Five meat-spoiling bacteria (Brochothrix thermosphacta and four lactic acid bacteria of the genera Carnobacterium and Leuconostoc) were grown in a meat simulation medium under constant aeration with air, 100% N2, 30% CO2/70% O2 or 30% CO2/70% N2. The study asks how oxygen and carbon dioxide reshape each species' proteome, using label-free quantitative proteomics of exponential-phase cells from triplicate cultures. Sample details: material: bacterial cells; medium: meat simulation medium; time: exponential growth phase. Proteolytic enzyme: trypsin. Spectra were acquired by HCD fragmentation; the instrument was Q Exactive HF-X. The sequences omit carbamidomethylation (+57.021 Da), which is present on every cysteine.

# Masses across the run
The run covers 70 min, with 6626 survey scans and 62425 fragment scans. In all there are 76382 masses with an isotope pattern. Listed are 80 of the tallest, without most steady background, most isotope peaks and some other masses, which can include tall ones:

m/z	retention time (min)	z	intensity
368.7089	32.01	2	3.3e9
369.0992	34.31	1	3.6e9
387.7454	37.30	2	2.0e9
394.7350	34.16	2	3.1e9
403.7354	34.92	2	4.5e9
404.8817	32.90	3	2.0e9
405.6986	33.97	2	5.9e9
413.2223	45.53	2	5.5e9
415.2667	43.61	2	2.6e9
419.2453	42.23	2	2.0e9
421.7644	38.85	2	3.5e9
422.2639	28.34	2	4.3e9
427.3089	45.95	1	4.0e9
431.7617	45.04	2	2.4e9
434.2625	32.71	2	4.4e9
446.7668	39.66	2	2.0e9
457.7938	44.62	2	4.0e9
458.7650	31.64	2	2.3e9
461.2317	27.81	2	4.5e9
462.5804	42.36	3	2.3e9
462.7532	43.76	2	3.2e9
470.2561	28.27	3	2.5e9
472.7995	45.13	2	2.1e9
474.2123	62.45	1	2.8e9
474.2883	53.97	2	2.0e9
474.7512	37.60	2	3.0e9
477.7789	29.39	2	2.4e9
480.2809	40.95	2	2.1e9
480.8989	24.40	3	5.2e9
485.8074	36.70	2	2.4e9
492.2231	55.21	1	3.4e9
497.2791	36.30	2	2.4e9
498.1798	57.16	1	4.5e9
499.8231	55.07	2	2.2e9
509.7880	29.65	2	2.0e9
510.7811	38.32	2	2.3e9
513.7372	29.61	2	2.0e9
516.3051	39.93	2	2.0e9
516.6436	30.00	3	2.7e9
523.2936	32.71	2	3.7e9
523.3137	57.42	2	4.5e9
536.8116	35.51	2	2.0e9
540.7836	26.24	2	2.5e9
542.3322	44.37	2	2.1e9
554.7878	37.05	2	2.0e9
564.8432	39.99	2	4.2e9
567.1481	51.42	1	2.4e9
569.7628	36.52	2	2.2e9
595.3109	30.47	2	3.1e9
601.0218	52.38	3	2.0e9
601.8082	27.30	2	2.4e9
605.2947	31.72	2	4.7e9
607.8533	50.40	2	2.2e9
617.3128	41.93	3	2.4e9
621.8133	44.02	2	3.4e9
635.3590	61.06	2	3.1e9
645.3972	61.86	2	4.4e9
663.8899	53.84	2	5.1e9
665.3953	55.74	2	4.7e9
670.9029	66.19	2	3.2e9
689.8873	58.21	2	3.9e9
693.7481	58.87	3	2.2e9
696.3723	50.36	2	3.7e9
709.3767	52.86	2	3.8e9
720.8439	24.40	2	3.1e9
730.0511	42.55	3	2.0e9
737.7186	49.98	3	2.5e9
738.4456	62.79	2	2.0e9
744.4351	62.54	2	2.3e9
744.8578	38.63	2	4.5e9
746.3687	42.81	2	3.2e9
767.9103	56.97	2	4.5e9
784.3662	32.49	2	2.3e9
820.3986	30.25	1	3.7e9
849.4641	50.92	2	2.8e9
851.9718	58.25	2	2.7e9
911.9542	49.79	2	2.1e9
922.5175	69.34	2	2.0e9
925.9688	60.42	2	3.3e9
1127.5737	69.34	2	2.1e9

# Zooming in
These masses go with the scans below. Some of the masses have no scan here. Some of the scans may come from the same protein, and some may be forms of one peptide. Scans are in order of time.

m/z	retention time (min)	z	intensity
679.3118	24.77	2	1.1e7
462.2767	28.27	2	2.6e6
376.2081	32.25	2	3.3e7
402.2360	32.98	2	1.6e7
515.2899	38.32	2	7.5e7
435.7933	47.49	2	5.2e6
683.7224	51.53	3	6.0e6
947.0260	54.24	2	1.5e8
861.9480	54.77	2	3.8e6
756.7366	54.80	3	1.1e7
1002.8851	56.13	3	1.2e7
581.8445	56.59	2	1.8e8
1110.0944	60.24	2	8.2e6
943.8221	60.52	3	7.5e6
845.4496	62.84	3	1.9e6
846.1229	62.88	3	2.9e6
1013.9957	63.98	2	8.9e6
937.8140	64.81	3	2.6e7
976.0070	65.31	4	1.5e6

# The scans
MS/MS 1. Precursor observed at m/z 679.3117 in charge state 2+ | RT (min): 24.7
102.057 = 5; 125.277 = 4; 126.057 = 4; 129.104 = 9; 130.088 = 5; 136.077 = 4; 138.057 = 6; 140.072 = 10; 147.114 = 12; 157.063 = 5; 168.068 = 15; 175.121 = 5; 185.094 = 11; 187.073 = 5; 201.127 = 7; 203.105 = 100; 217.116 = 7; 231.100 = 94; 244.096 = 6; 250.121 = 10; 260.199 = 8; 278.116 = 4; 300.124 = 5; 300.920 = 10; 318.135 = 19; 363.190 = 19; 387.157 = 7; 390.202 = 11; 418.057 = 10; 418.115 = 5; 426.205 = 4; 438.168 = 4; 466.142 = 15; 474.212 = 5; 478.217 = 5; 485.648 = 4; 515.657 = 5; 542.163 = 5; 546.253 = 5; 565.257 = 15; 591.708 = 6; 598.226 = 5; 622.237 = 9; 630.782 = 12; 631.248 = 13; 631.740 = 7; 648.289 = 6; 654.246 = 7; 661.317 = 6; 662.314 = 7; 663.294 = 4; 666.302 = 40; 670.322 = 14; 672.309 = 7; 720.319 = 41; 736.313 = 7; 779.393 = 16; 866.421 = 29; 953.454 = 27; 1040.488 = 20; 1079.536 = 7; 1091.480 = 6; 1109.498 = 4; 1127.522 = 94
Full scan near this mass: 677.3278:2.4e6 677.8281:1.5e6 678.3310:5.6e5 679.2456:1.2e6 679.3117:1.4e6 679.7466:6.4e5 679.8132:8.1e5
Peak annotations: 147.11 y1; 363.19 y3; 478.22 y4; 565.26 y5; 666.30 y6; 779.39 y7; 390.20 y7++; 866.42 y8; 953.45 y9; 1040.49 y10; 1127.52 y11; 231.10 b2; 318.14 b3; 129.10 y1-H2O; 130.09 y1-NH3; 648.29 y6-H2O; 1109.50 y11-H2O; 300.12 b3-H2O; 387.16 b4-H2O; 203.11 a2; 201.13 internal-SI; 102.06 E immonium
Interpretation: TESSSSITSDSEK
Match confidence: 99%
Lower-ranked matches: none

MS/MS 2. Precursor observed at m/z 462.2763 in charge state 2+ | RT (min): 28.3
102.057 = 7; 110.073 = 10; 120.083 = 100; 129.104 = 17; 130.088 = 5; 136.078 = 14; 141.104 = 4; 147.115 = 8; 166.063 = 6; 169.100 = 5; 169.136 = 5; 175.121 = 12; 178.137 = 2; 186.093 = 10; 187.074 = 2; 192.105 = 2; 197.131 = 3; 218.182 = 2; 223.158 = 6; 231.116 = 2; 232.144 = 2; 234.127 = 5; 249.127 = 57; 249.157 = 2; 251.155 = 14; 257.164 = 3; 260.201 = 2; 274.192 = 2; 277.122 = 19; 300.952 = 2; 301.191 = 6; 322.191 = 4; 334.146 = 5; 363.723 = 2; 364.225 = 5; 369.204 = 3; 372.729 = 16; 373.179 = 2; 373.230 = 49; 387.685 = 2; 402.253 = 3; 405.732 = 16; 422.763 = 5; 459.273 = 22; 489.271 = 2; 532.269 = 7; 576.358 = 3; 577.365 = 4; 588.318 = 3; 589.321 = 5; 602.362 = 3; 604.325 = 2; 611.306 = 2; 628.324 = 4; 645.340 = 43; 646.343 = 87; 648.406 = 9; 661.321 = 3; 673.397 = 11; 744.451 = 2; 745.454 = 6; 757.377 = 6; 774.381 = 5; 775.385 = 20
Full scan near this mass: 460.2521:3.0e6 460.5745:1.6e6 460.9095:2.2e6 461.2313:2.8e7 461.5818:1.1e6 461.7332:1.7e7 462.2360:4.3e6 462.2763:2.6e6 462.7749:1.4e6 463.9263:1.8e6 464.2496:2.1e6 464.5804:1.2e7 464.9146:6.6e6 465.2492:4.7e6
Peak annotations: 147.12 y1; 489.27 y4; 602.36 y5; 673.40 y6; 405.73 y7++; 251.16 b2; 322.19 b3; 129.10 y1-H2O; 130.09 y1-NH3; 223.16 a2; 102.06 E immonium; 110.07 H immonium
Interpretation: LHAIENVK
Match confidence: 90%
Lower-ranked matches: none
Probably co-isolated: FEGEGGAVR, 2+, precursor 461.23. Ions: 175.12 y1; 274.19 y2; 277.12 b2; 334.15 b3; 402.25 y4; 459.27 y5; 588.32 y6; 645.34 y7; 774.38 y8

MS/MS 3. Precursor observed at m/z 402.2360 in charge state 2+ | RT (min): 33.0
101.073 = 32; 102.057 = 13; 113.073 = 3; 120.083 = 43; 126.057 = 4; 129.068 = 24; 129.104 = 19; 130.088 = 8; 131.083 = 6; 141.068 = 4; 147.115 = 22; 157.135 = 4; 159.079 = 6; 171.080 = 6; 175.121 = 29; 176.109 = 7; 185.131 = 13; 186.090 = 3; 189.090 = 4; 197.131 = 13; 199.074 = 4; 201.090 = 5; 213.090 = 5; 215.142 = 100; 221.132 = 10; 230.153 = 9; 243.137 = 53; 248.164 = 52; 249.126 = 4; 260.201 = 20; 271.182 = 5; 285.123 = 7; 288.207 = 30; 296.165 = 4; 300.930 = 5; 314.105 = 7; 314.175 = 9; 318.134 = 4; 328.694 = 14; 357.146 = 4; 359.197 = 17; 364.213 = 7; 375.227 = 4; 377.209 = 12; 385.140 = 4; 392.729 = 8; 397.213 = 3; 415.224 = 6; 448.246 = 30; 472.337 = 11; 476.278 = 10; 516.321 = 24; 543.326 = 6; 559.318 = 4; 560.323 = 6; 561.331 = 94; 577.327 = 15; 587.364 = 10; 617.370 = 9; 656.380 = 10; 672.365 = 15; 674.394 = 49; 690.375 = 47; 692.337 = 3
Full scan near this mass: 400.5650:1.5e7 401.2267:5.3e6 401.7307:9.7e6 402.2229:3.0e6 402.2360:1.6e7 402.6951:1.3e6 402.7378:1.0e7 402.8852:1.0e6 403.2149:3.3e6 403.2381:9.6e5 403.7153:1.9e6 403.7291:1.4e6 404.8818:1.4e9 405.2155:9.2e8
Peak annotations: 147.12 y1; 248.16 y2; 377.21 y3; 448.25 y4; 561.33 y5; 690.38 y6; 243.14 b2; 129.10 y1-H2O; 130.09 y1-NH3; 230.15 y2-H2O; 359.20 y3-H2O; 543.33 y5-H2O; 672.37 y6-H2O; 215.14 a2; 157.14 internal-LA-CO; 185.13 internal-LA; 201.09 internal-AE; 296.17 internal-ELA-H2O; 314.18 internal-ELA; 415.22 internal-LAET; 102.06 E immonium
Interpretation: LELAETK
Match confidence: 99%
Lower-ranked matches: none

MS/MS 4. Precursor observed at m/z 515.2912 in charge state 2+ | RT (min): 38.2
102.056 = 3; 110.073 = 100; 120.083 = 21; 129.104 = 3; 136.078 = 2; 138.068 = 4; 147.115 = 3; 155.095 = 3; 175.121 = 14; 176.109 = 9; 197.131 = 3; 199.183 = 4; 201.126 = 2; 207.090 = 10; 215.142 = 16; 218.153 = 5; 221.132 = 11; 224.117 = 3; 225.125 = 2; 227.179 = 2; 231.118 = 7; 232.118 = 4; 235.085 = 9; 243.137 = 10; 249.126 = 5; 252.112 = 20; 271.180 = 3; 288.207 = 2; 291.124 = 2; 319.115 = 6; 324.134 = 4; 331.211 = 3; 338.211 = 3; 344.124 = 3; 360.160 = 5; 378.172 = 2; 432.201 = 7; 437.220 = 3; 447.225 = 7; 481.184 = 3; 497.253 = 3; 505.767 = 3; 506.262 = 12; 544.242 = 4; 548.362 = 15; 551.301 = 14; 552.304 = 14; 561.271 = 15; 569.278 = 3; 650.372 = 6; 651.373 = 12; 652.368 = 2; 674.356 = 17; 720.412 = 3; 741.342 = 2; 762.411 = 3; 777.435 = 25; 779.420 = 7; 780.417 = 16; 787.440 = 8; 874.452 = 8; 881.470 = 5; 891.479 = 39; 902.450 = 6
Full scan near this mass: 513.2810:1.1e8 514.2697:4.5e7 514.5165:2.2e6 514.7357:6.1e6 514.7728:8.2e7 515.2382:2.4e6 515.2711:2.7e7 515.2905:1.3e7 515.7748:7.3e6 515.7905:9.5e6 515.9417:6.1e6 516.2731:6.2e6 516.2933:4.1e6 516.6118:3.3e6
Peak annotations: 147.12 y1; 218.15 y2; 447.23 y5; 224.12 y5++; 561.27 y6; 674.36 y7; 787.44 y8; 243.14 b2; 129.10 y1-H2O; 201.13 y2-NH3; 544.24 y6-NH3; 225.13 b2-H2O; 338.21 b3-H2O; 102.06 a1; 215.14 a2
Interpretation: ELILNGGDAK
Match confidence: 99%
Lower-ranked matches: none
Probably co-isolated: FTEVGYVGR, 2+, precursor 514.27. Ions: 175.12 y1; 249.13 b2; 331.21 y3; 378.17 b3; 551.30 y5; 650.37 y6

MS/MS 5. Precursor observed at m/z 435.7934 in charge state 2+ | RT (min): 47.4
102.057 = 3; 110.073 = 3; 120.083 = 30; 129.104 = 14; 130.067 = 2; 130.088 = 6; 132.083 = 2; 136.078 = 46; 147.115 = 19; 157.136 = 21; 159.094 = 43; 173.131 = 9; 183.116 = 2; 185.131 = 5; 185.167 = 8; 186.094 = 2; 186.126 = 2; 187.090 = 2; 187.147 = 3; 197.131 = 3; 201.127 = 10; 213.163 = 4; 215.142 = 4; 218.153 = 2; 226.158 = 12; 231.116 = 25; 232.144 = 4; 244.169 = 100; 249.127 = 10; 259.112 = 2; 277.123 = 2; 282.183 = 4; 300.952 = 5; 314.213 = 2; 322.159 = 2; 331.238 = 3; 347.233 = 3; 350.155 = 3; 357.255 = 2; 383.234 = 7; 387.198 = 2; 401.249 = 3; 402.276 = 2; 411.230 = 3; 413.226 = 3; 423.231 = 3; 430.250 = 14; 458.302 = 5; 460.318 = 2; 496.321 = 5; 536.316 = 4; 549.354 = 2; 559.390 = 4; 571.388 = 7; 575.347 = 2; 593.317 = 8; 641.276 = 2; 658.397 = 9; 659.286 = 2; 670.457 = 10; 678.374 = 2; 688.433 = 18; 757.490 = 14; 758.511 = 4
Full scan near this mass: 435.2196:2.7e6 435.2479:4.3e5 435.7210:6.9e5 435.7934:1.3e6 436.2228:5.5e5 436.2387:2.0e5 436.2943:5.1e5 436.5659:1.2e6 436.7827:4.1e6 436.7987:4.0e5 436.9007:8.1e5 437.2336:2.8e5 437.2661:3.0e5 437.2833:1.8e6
Peak annotations: 147.12 y1; 244.17 y2; 357.26 y3; 458.30 y4; 571.39 y5; 670.46 y6; 757.49 y7; 201.13 b2; 129.10 y1-H2O; 130.09 y1-NH3; 226.16 y2-H2O; 183.12 b2-H2O; 282.18 b3-H2O; 496.32 b5-H2O; 173.13 a2; 314.21 internal-VIT
Interpretation: ISVITIPK
Match confidence: 99%
Lower-ranked matches: none
Probably co-isolated: AIEVLSIK, 2+, precursor 436.78. Ions: 185.13 b2; 347.23 y3; 460.32 y4; 559.39 y5; 688.43 y6

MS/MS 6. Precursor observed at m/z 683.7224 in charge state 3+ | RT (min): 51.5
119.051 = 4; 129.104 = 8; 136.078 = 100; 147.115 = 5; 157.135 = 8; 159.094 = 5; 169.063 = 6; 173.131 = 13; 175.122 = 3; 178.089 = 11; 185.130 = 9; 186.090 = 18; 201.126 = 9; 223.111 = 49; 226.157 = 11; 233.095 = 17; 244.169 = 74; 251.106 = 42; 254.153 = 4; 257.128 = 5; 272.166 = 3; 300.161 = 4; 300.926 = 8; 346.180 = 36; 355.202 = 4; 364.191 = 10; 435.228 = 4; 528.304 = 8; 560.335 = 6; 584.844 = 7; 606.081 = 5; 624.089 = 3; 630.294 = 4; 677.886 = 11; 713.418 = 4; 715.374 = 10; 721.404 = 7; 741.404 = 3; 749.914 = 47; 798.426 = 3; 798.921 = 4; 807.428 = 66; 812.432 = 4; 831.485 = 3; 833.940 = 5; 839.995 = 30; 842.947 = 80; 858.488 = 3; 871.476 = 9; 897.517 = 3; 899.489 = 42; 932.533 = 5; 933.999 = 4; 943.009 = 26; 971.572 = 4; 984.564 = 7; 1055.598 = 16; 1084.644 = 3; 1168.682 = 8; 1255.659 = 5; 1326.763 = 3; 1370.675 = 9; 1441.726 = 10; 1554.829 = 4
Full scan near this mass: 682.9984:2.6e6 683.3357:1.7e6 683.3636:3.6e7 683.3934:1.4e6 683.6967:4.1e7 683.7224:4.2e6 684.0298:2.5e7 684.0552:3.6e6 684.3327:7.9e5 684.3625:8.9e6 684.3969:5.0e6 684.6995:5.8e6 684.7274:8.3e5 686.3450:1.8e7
Peak annotations: 175.12 y1; 244.17 y4++; 858.49 y7; 971.57 y8; 1084.64 y9; 1326.76 y11; 713.42 y12++; 840.00 y15++; 932.53 y17++; 186.09 b2; 257.13 b3; 831.49 y15-NH3++; 169.06 b2-NH3
Interpretation: GQANPGVVNQLLNQELAKR
Match confidence: 99%
Lower-ranked matches: none
Probably co-isolated: YSLADGSWIAIRPSGTEPK, 3+, precursor 683.36. Ions: 147.12 y1; 251.11 b2; 364.19 b3; 435.23 b4; 715.37 y7; 871.48 y8; 1055.60 y10; 1168.68 y11

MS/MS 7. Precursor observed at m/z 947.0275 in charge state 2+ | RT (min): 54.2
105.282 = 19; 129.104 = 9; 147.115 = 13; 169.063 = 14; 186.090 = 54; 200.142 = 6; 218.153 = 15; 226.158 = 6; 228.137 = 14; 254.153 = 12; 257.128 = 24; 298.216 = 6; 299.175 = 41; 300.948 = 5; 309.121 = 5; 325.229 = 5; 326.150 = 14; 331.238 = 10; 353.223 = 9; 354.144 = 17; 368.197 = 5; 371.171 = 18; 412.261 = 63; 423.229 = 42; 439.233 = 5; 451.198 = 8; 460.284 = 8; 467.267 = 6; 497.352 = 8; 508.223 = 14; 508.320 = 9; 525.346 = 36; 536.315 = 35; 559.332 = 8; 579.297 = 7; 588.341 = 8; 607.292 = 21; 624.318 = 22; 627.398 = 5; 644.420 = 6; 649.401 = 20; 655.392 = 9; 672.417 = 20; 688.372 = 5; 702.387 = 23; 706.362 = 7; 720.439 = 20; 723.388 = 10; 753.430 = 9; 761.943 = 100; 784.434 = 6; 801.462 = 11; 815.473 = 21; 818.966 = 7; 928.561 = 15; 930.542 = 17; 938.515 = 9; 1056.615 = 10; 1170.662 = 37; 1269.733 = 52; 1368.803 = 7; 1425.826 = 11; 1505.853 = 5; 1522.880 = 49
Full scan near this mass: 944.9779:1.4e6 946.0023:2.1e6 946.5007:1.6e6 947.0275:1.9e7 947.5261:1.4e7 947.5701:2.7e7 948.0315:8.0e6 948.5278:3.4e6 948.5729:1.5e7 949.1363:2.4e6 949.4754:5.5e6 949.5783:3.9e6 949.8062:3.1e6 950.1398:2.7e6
Against scan 6, this peptide measures about 156.10 Da lighter. The peaks in common include that scan's b2 and b3. Moved by the same mass, divided by the ion's charge: scan 6's y7 to 702.39 (y6 here), y8 to 815.47 (y7 here), y11 to 1170.66 (y10 here), y15++ to 761.94 (y14++ here).
Peak annotations: 147.12 y1; 218.15 y2; 331.24 y3; 460.28 y4; 588.34 y5; 702.39 y6; 815.47 y7; 928.56 y8; 1056.62 y9; 1170.66 y10; 1269.73 y11; 1368.80 y12; 1425.83 y13; 1522.88 y14; 761.94 y14++; 818.97 y15++; 186.09 b2; 257.13 b3; 371.17 b4; 624.32 b7; 723.39 b8; 129.10 y1-H2O; 200.14 y2-H2O; 1505.85 y14-NH3; 753.43 y14-NH3++; 169.06 b2-NH3; 354.14 b4-NH3; 451.20 b5-NH3; 508.22 b6-NH3; 607.29 b7-NH3; 706.36 b8-NH3; 938.52 parent-NH3++; 228.14 internal-LN; 254.15 internal-PGV; 353.22 internal-PGVV; 368.20 internal-NPGV; 467.27 internal-PGVVN
Interpretation: GQANPGVVNQLLNQELAK
Match confidence: 99%
Lower-ranked matches: none

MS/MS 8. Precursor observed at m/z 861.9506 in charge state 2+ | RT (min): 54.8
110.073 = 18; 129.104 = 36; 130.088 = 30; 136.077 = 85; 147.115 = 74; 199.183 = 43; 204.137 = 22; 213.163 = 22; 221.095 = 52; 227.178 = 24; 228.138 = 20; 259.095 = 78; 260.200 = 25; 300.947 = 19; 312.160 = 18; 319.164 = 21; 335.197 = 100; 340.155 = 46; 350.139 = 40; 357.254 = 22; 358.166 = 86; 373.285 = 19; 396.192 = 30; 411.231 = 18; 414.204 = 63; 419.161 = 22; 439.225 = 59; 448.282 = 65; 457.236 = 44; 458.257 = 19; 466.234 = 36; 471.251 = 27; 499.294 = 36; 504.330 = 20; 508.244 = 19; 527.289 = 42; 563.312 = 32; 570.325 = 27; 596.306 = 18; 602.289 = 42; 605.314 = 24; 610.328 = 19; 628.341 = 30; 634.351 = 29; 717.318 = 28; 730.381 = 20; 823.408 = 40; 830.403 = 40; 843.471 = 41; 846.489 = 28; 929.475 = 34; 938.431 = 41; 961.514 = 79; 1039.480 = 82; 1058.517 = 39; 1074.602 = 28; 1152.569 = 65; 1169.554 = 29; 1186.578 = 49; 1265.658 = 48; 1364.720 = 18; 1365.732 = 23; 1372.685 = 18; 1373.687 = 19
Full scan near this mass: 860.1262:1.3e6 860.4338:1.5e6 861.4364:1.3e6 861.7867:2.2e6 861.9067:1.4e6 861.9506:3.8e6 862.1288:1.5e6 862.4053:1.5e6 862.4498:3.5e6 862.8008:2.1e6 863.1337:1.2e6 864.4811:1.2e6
Peak annotations: 147.12 y1; 204.14 y2; 319.16 y3; 466.23 y4; 823.41 y8; 938.43 y9; 1039.48 y10; 1152.57 y11; 1265.66 y12; 1364.72 y13; 259.10 b2; 358.17 b3; 457.24 b4; 570.33 b5; 129.10 y1-H2O; 130.09 y1-NH3; 340.16 b3-H2O; 439.23 b4-H2O; 1365.73 y13 13C
Interpretation: EEVVLLTDGSNVFDGK via the M+1 peak
Match confidence: 99%
Lower-ranked matches: none

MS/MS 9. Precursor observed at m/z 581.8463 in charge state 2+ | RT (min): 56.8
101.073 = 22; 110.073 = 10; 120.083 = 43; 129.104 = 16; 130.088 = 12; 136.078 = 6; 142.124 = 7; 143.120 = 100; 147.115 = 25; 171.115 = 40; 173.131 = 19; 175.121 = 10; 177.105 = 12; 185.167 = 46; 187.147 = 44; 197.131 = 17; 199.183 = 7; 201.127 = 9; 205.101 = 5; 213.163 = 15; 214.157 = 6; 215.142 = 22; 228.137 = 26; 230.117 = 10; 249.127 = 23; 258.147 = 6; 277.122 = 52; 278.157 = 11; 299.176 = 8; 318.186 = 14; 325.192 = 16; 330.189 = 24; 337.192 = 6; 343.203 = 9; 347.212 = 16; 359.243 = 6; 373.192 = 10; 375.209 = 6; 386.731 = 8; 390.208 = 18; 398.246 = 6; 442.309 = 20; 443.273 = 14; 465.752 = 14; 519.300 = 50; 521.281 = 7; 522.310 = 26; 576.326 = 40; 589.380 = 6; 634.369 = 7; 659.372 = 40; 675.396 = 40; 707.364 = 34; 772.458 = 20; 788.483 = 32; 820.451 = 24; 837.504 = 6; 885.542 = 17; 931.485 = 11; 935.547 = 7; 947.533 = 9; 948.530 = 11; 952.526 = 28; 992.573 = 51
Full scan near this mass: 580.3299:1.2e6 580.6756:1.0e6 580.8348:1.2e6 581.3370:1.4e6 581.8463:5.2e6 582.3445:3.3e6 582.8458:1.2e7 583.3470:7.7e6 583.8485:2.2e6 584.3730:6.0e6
Peak annotations: 147.12 y1; 278.16 y2; 519.30 y4; 576.33 y5; 675.40 y6; 788.48 y7; 935.55 y8; 992.57 y9; 171.12 b2; 228.14 b3; 375.21 b4; 129.10 y1-H2O; 130.09 y1-NH3; 143.12 a2; 347.21 a4; 299.18 internal-GQI; 318.19 internal-GFL; 373.19 internal-QIM; 398.25 internal-LVGQ; 101.07 Q immonium; 120.08 F immonium
Interpretation: AVGFLVGQIMK
Match confidence: 99%
Lower-ranked matches: none

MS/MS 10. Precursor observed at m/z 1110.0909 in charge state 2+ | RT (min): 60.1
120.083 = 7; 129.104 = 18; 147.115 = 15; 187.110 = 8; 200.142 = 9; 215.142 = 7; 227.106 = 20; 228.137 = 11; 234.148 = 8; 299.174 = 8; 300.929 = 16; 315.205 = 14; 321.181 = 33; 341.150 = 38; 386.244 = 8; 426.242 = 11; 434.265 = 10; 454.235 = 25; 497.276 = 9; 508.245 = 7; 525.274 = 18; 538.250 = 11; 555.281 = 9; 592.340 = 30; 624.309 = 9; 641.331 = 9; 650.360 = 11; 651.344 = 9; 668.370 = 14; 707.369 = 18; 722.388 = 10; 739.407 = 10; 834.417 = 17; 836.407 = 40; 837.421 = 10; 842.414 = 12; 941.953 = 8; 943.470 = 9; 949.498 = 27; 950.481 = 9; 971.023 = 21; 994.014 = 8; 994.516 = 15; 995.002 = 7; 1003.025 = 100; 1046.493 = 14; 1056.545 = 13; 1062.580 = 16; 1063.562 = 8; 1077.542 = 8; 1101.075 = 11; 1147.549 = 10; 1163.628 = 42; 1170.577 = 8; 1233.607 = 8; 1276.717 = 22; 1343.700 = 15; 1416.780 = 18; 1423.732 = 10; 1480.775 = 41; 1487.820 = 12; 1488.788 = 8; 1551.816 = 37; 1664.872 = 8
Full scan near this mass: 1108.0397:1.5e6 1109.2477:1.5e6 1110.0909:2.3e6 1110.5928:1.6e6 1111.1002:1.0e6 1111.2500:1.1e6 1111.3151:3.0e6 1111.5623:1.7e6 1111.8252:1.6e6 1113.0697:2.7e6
Peak annotations: 147.12 y1; 234.15 y2; 321.18 y3; 434.27 y4; 592.34 y6; 707.37 y7; 836.41 y8; 949.50 y9; 1062.58 y10; 1163.63 y11; 1276.72 y12; 1480.78 y14; 1551.82 y15; 1003.03 y19++; 215.14 b2; 555.28 b5; 668.37 b6; 739.41 b7; 943.47 b9; 1056.55 b10; 129.10 y1-H2O; 1416.78 y14-CH4SO; 1487.82 y15-CH4SO; 971.02 y19-CH4SO++; 994.01 y19-H2O++; 994.52 y19-NH3++; 650.36 b6-H2O; 651.34 b6-NH3; 722.39 b7-NH3; 1101.08 parent-H2O++; 200.14 internal-NL-CO; 227.11 internal-PE; 228.14 internal-NL; 299.17 internal-NLA; 341.15 internal-PEN; 454.24 internal-PENL; 525.27 internal-PENLA
Interpretation: LTPENLAGM(ox)ITLIEDGTISSK
Match confidence: 99%
Lower-ranked matches: none

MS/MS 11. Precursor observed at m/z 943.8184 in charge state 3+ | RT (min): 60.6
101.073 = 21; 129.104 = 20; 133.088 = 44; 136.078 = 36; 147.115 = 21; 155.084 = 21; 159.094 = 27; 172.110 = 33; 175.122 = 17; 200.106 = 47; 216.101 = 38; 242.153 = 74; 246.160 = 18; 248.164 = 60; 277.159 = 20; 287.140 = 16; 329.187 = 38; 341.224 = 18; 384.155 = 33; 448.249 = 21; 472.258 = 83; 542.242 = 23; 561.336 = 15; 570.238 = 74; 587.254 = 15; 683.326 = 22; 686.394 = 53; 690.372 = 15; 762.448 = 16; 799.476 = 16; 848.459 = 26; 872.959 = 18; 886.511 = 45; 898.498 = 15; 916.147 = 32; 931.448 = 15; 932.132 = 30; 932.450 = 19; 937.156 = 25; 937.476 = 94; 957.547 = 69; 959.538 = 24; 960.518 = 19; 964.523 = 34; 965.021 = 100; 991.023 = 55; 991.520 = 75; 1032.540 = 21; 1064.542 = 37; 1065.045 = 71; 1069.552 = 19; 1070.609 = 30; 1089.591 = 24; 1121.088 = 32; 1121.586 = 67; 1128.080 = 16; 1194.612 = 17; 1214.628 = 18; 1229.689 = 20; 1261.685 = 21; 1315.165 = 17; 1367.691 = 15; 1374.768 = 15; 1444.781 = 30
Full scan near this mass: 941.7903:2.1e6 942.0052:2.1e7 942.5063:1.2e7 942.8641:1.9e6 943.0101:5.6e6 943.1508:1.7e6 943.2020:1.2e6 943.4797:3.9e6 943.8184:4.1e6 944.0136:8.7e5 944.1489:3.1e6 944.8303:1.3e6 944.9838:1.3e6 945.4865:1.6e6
Peak annotations: 147.12 y1; 248.16 y2; 448.25 y4; 561.34 y5; 690.37 y6; 1261.69 y11; 1374.77 y12; 848.46 y15++; 991.02 y18++; 1064.54 y19++; 1121.09 y20++; 200.11 b2; 287.14 b3; 587.25 b5; 129.10 y1-H2O; 1032.54 y19-CH4SO++; 384.16 b4-NH3; 570.24 b5-NH3; 683.33 b6-NH3; 101.07 a1; 172.11 a2; 937.16 parent-H2O+++; 937.48 parent-NH3+++; 136.08 Y immonium; 159.09 W immonium; 991.52 y18++ 13C; 1065.05 y19++ 13C; 1121.59 y20++ 13C
Interpretation: QASNWLM(ox)GEVSAYLNSEKLELAETK via the M+2 peak
Match confidence: 95%
Lower-ranked matches: none

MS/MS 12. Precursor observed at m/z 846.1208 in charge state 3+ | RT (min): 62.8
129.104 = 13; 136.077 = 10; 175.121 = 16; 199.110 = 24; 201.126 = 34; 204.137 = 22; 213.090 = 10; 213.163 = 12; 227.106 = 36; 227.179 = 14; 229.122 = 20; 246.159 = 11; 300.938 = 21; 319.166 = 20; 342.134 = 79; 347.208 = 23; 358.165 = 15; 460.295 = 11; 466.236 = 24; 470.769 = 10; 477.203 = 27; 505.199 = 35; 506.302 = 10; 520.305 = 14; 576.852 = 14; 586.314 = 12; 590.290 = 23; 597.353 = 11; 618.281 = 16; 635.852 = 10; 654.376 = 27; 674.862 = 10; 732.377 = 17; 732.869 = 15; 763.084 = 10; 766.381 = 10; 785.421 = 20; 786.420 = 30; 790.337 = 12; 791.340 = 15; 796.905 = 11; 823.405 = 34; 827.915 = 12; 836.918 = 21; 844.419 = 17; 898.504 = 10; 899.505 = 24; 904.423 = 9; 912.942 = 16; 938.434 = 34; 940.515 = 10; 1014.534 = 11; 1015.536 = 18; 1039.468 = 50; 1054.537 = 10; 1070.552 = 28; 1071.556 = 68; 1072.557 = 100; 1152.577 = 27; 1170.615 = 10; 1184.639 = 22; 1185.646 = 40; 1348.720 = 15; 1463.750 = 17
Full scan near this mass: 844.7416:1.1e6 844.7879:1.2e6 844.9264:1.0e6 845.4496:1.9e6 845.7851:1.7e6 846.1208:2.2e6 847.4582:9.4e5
Peak annotations: 204.14 y2; 319.17 y3; 466.24 y4; 766.38 y7; 823.41 y8; 938.43 y9; 1039.47 y10; 1152.58 y11; 796.91 y15++; 1071.56 b9; 1170.62 b10; 129.10 y1-H2O; 213.09 b2-H2O; 1054.54 b9-NH3; 358.17 internal-EEV; 1072.56 b9 13C
Interpretation: ETPPIFKEEVVLLTDGSNVFDGK via the M+2 peak
Match confidence: 90%
Lower-ranked matches: none

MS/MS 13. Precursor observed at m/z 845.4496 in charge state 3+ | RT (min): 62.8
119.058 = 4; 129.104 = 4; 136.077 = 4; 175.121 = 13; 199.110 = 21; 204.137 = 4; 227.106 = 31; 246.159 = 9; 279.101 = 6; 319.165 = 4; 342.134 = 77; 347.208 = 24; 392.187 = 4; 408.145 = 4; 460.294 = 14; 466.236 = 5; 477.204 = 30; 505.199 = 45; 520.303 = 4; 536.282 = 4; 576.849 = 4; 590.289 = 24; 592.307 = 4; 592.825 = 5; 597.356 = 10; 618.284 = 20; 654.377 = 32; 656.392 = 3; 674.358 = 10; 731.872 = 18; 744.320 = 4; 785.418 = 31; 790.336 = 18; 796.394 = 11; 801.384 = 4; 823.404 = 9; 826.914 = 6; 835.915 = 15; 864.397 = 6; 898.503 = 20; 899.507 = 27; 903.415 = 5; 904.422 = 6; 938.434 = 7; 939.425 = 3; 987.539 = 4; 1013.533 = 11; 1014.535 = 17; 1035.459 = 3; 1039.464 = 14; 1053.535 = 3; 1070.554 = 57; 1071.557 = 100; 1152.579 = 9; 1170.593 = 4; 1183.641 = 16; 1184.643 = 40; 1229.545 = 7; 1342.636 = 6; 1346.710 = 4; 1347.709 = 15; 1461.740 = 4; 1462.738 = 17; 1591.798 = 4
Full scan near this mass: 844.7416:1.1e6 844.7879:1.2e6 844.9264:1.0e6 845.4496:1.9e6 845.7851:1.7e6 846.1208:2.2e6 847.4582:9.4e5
Peak annotations: 204.14 y2; 319.17 y3; 466.24 y4; 823.40 y8; 938.43 y9; 1152.58 y11; 1071.56 b9; 536.28 b9++; 129.10 y1-H2O; 1346.71 y13-H2O; 1347.71 y13-NH3; 674.36 y13-NH3++; 1053.54 b9-H2O
Interpretation: ETPPIFKEEVVLLTDGSNVFDGK
Match confidence: 90%
Lower-ranked matches: none

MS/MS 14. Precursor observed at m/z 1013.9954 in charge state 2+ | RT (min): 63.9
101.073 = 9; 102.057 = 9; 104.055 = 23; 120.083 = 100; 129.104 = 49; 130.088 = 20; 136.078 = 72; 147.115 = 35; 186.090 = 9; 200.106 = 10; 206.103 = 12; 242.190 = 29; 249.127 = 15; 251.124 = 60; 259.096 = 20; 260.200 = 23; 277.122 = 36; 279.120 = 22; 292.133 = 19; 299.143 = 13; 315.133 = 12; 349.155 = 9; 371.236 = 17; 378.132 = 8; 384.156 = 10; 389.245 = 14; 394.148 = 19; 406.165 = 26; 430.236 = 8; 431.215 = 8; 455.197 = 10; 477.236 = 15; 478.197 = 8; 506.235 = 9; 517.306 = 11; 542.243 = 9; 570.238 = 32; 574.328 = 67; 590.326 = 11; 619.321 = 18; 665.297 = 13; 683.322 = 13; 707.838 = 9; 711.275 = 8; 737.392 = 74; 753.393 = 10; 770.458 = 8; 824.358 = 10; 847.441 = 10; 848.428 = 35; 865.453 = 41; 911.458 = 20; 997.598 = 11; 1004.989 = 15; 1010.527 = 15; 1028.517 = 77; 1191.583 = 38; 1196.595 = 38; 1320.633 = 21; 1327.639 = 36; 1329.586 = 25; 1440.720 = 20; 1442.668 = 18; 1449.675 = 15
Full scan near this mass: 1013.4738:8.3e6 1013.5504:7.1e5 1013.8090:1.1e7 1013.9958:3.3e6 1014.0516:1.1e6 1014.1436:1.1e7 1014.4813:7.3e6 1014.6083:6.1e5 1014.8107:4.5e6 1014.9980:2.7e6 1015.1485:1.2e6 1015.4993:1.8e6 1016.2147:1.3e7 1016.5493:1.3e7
Peak annotations: 147.12 y1; 477.24 y4; 590.33 y5; 753.39 y6; 911.46 y8; 1010.53 y9; 1196.60 y11; 1327.64 y12; 1440.72 y13; 200.11 b2; 129.10 y1-H2O; 130.09 y1-NH3; 384.16 b4-NH3; 570.24 b5-NH3; 683.32 b6-NH3; 101.07 a1; 1004.99 parent-H2O++; 431.22 internal-WLM; 102.06 E immonium; 104.06 M immonium; 136.08 Y immonium
Interpretation: QASNWLMGEVSAYLNSEK
Match confidence: 99%
Lower-ranked matches: none

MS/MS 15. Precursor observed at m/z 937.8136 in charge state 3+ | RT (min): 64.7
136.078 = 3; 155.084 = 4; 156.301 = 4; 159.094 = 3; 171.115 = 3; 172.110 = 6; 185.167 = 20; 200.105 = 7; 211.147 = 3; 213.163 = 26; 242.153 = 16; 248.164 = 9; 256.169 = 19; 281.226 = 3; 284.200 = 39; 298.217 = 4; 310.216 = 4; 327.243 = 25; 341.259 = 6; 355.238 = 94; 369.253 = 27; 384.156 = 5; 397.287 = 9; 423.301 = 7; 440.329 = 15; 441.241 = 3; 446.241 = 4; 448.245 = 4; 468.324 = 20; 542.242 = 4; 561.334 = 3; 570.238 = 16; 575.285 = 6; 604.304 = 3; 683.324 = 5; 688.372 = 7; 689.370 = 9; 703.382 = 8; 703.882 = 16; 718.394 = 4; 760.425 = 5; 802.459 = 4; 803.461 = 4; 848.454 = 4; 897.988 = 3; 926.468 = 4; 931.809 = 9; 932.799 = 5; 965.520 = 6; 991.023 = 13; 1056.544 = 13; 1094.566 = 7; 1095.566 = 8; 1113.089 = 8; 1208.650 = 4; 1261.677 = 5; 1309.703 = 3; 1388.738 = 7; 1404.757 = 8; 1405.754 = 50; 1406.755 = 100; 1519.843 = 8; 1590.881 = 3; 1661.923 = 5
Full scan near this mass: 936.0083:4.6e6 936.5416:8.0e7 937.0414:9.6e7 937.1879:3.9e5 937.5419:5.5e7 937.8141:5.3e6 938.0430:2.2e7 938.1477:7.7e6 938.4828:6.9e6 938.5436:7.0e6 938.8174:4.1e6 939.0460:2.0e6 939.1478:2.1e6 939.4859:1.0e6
Against scan 3, the neutral mass is about 2007.96 Da heavier. Shared peaks include scan 3's y2, y4 and y5.
Peak annotations: 248.16 y2; 448.25 y4; 561.33 y5; 803.46 y7; 1261.68 y11; 848.45 y15++; 897.99 y16++; 991.02 y18++; 1056.54 y19++; 1113.09 y20++; 200.11 b2; 384.16 b4-NH3; 570.24 b5-NH3; 683.32 b6-NH3; 172.11 a2; 931.81 parent-H2O+++; 136.08 Y immonium; 159.09 W immonium
Interpretation: QASNWLMGEVSAYLNSEKLELAETK
Match confidence: 90%
Lower-ranked matches: none
Probably co-isolated: IVAALPTLEYILEQNGK, 2+, precursor 936.54. Ions: 213.16 b2; 284.20 b3; 355.24 b4; 446.24 y4; 468.32 b5; 575.29 y5; 688.37 y6; 1404.76 y12

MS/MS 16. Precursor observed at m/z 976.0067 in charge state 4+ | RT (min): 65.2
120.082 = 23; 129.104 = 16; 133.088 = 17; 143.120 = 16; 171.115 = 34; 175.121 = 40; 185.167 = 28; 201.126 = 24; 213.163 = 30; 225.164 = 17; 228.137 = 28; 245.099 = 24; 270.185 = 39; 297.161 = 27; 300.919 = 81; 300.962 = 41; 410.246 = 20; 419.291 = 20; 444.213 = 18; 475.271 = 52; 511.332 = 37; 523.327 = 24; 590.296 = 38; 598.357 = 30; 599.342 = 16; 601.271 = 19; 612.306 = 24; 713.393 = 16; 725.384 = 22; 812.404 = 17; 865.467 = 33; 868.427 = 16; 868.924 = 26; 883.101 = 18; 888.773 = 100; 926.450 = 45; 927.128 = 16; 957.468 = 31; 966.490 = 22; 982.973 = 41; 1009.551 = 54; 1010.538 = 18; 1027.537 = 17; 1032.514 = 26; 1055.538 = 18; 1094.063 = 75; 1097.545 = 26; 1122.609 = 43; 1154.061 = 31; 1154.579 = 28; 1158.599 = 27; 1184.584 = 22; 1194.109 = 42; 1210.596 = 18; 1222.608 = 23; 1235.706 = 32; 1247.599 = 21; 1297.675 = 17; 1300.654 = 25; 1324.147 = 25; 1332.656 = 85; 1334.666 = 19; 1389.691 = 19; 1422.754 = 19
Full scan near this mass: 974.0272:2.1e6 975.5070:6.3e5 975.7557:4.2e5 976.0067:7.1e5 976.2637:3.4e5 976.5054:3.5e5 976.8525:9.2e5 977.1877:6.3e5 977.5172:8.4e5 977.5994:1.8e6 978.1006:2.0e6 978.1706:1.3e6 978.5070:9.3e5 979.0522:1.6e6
Peak annotations: 175.12 y1; 475.27 y4; 590.30 y5; 865.47 y7; 1222.61 y10; 868.92 y15++; 982.97 y17++; 1032.51 y18++; 1154.06 y20++; 1210.60 y21++; 1332.66 y23++; 888.77 y23+++; 926.45 y24+++; 171.12 b2; 270.19 b3; 511.33 b5; 598.36 b6; 713.39 b7; 1009.55 b10; 1122.61 b11; 1235.71 b12; 1300.65 y23-CH4SO++; 1324.15 y23-NH3++; 143.12 a2; 185.17 internal-LV-CO; 201.13 internal-LS; 213.16 internal-LV; 228.14 internal-VQ; 245.10 internal-PM(ox); 297.16 internal-PAQ; 410.25 internal-PAQL; 444.21 internal-QLSD; 523.33 internal-PAQLL; 601.27 internal-PM(ox)INE; 120.08 F immonium
Interpretation: GLVQLSDPAQLLPM(ox)INEVLDNNAQSIEDFKN(deam)GKDR via the M+2 peak
Match confidence: 90%
Lower-ranked matches: none

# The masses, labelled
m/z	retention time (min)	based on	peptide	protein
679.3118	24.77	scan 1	TESSSSITSDSEK	Lipoprotein (A0AAW9K3Z5)
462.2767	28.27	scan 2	LHAIENVK	Flagellar protein FlbD (A0AAW9K453)
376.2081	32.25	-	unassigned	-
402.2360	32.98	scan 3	LELAETK	gatB
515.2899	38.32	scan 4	ELILNGGDAK	gatB
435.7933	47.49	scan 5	ISVITIPK	Flagellar protein FlbD (A0AAW9K453)
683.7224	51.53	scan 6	GQANPGVVNQLLNQELAKR	gatB
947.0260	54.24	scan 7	GQANPGVVNQLLNQELAK	gatB
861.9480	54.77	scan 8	EEVVLLTDGSNVFDGK via the M+1 peak	Lipoprotein (A0AAW9K3Z5)
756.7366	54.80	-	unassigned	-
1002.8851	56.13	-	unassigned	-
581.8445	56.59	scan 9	AVGFLVGQIMK	gatB
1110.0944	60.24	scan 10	LTPENLAGM(ox)ITLIEDGTISSK	gatB
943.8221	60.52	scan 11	QASNWLM(ox)GEVSAYLNSEKLELAETK via the M+2 peak	gatB
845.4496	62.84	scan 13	ETPPIFKEEVVLLTDGSNVFDGK	Lipoprotein (A0AAW9K3Z5)
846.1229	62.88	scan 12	ETPPIFKEEVVLLTDGSNVFDGK via the M+2 peak	Lipoprotein (A0AAW9K3Z5)
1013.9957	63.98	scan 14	QASNWLMGEVSAYLNSEK	gatB
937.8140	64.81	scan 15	QASNWLMGEVSAYLNSEKLELAETK	gatB
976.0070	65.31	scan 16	GLVQLSDPAQLLPM(ox)INEVLDNNAQSIEDFKN(deam)GKDR via the M+2 peak	gatB

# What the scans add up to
- Scans 1, 8, 12 and 13: 3 peptides of Lipoprotein (RAK27_04795, A0AAW9K3Z5). These scans cover residues 30-42 and 87-109 of its 154 residues.
- Scans 2 and 5: 2 peptides of Flagellar protein FlbD (RAK27_05110, A0AAW9K453). These scans cover residues 20-27 and 41-48 of its 68 residues.
- Scans 3, 4, 6, 7, 9, 10, 11, 14, 15 and 16: 9 peptides of Aspartyl/glutamyl-tRNA(Asn/Gln) amidotransferase subunit B (gatB, A0AAW9JTS0). These scans cover residues 340-385, 393-402, 409-454 and 458-476 of its 476 residues.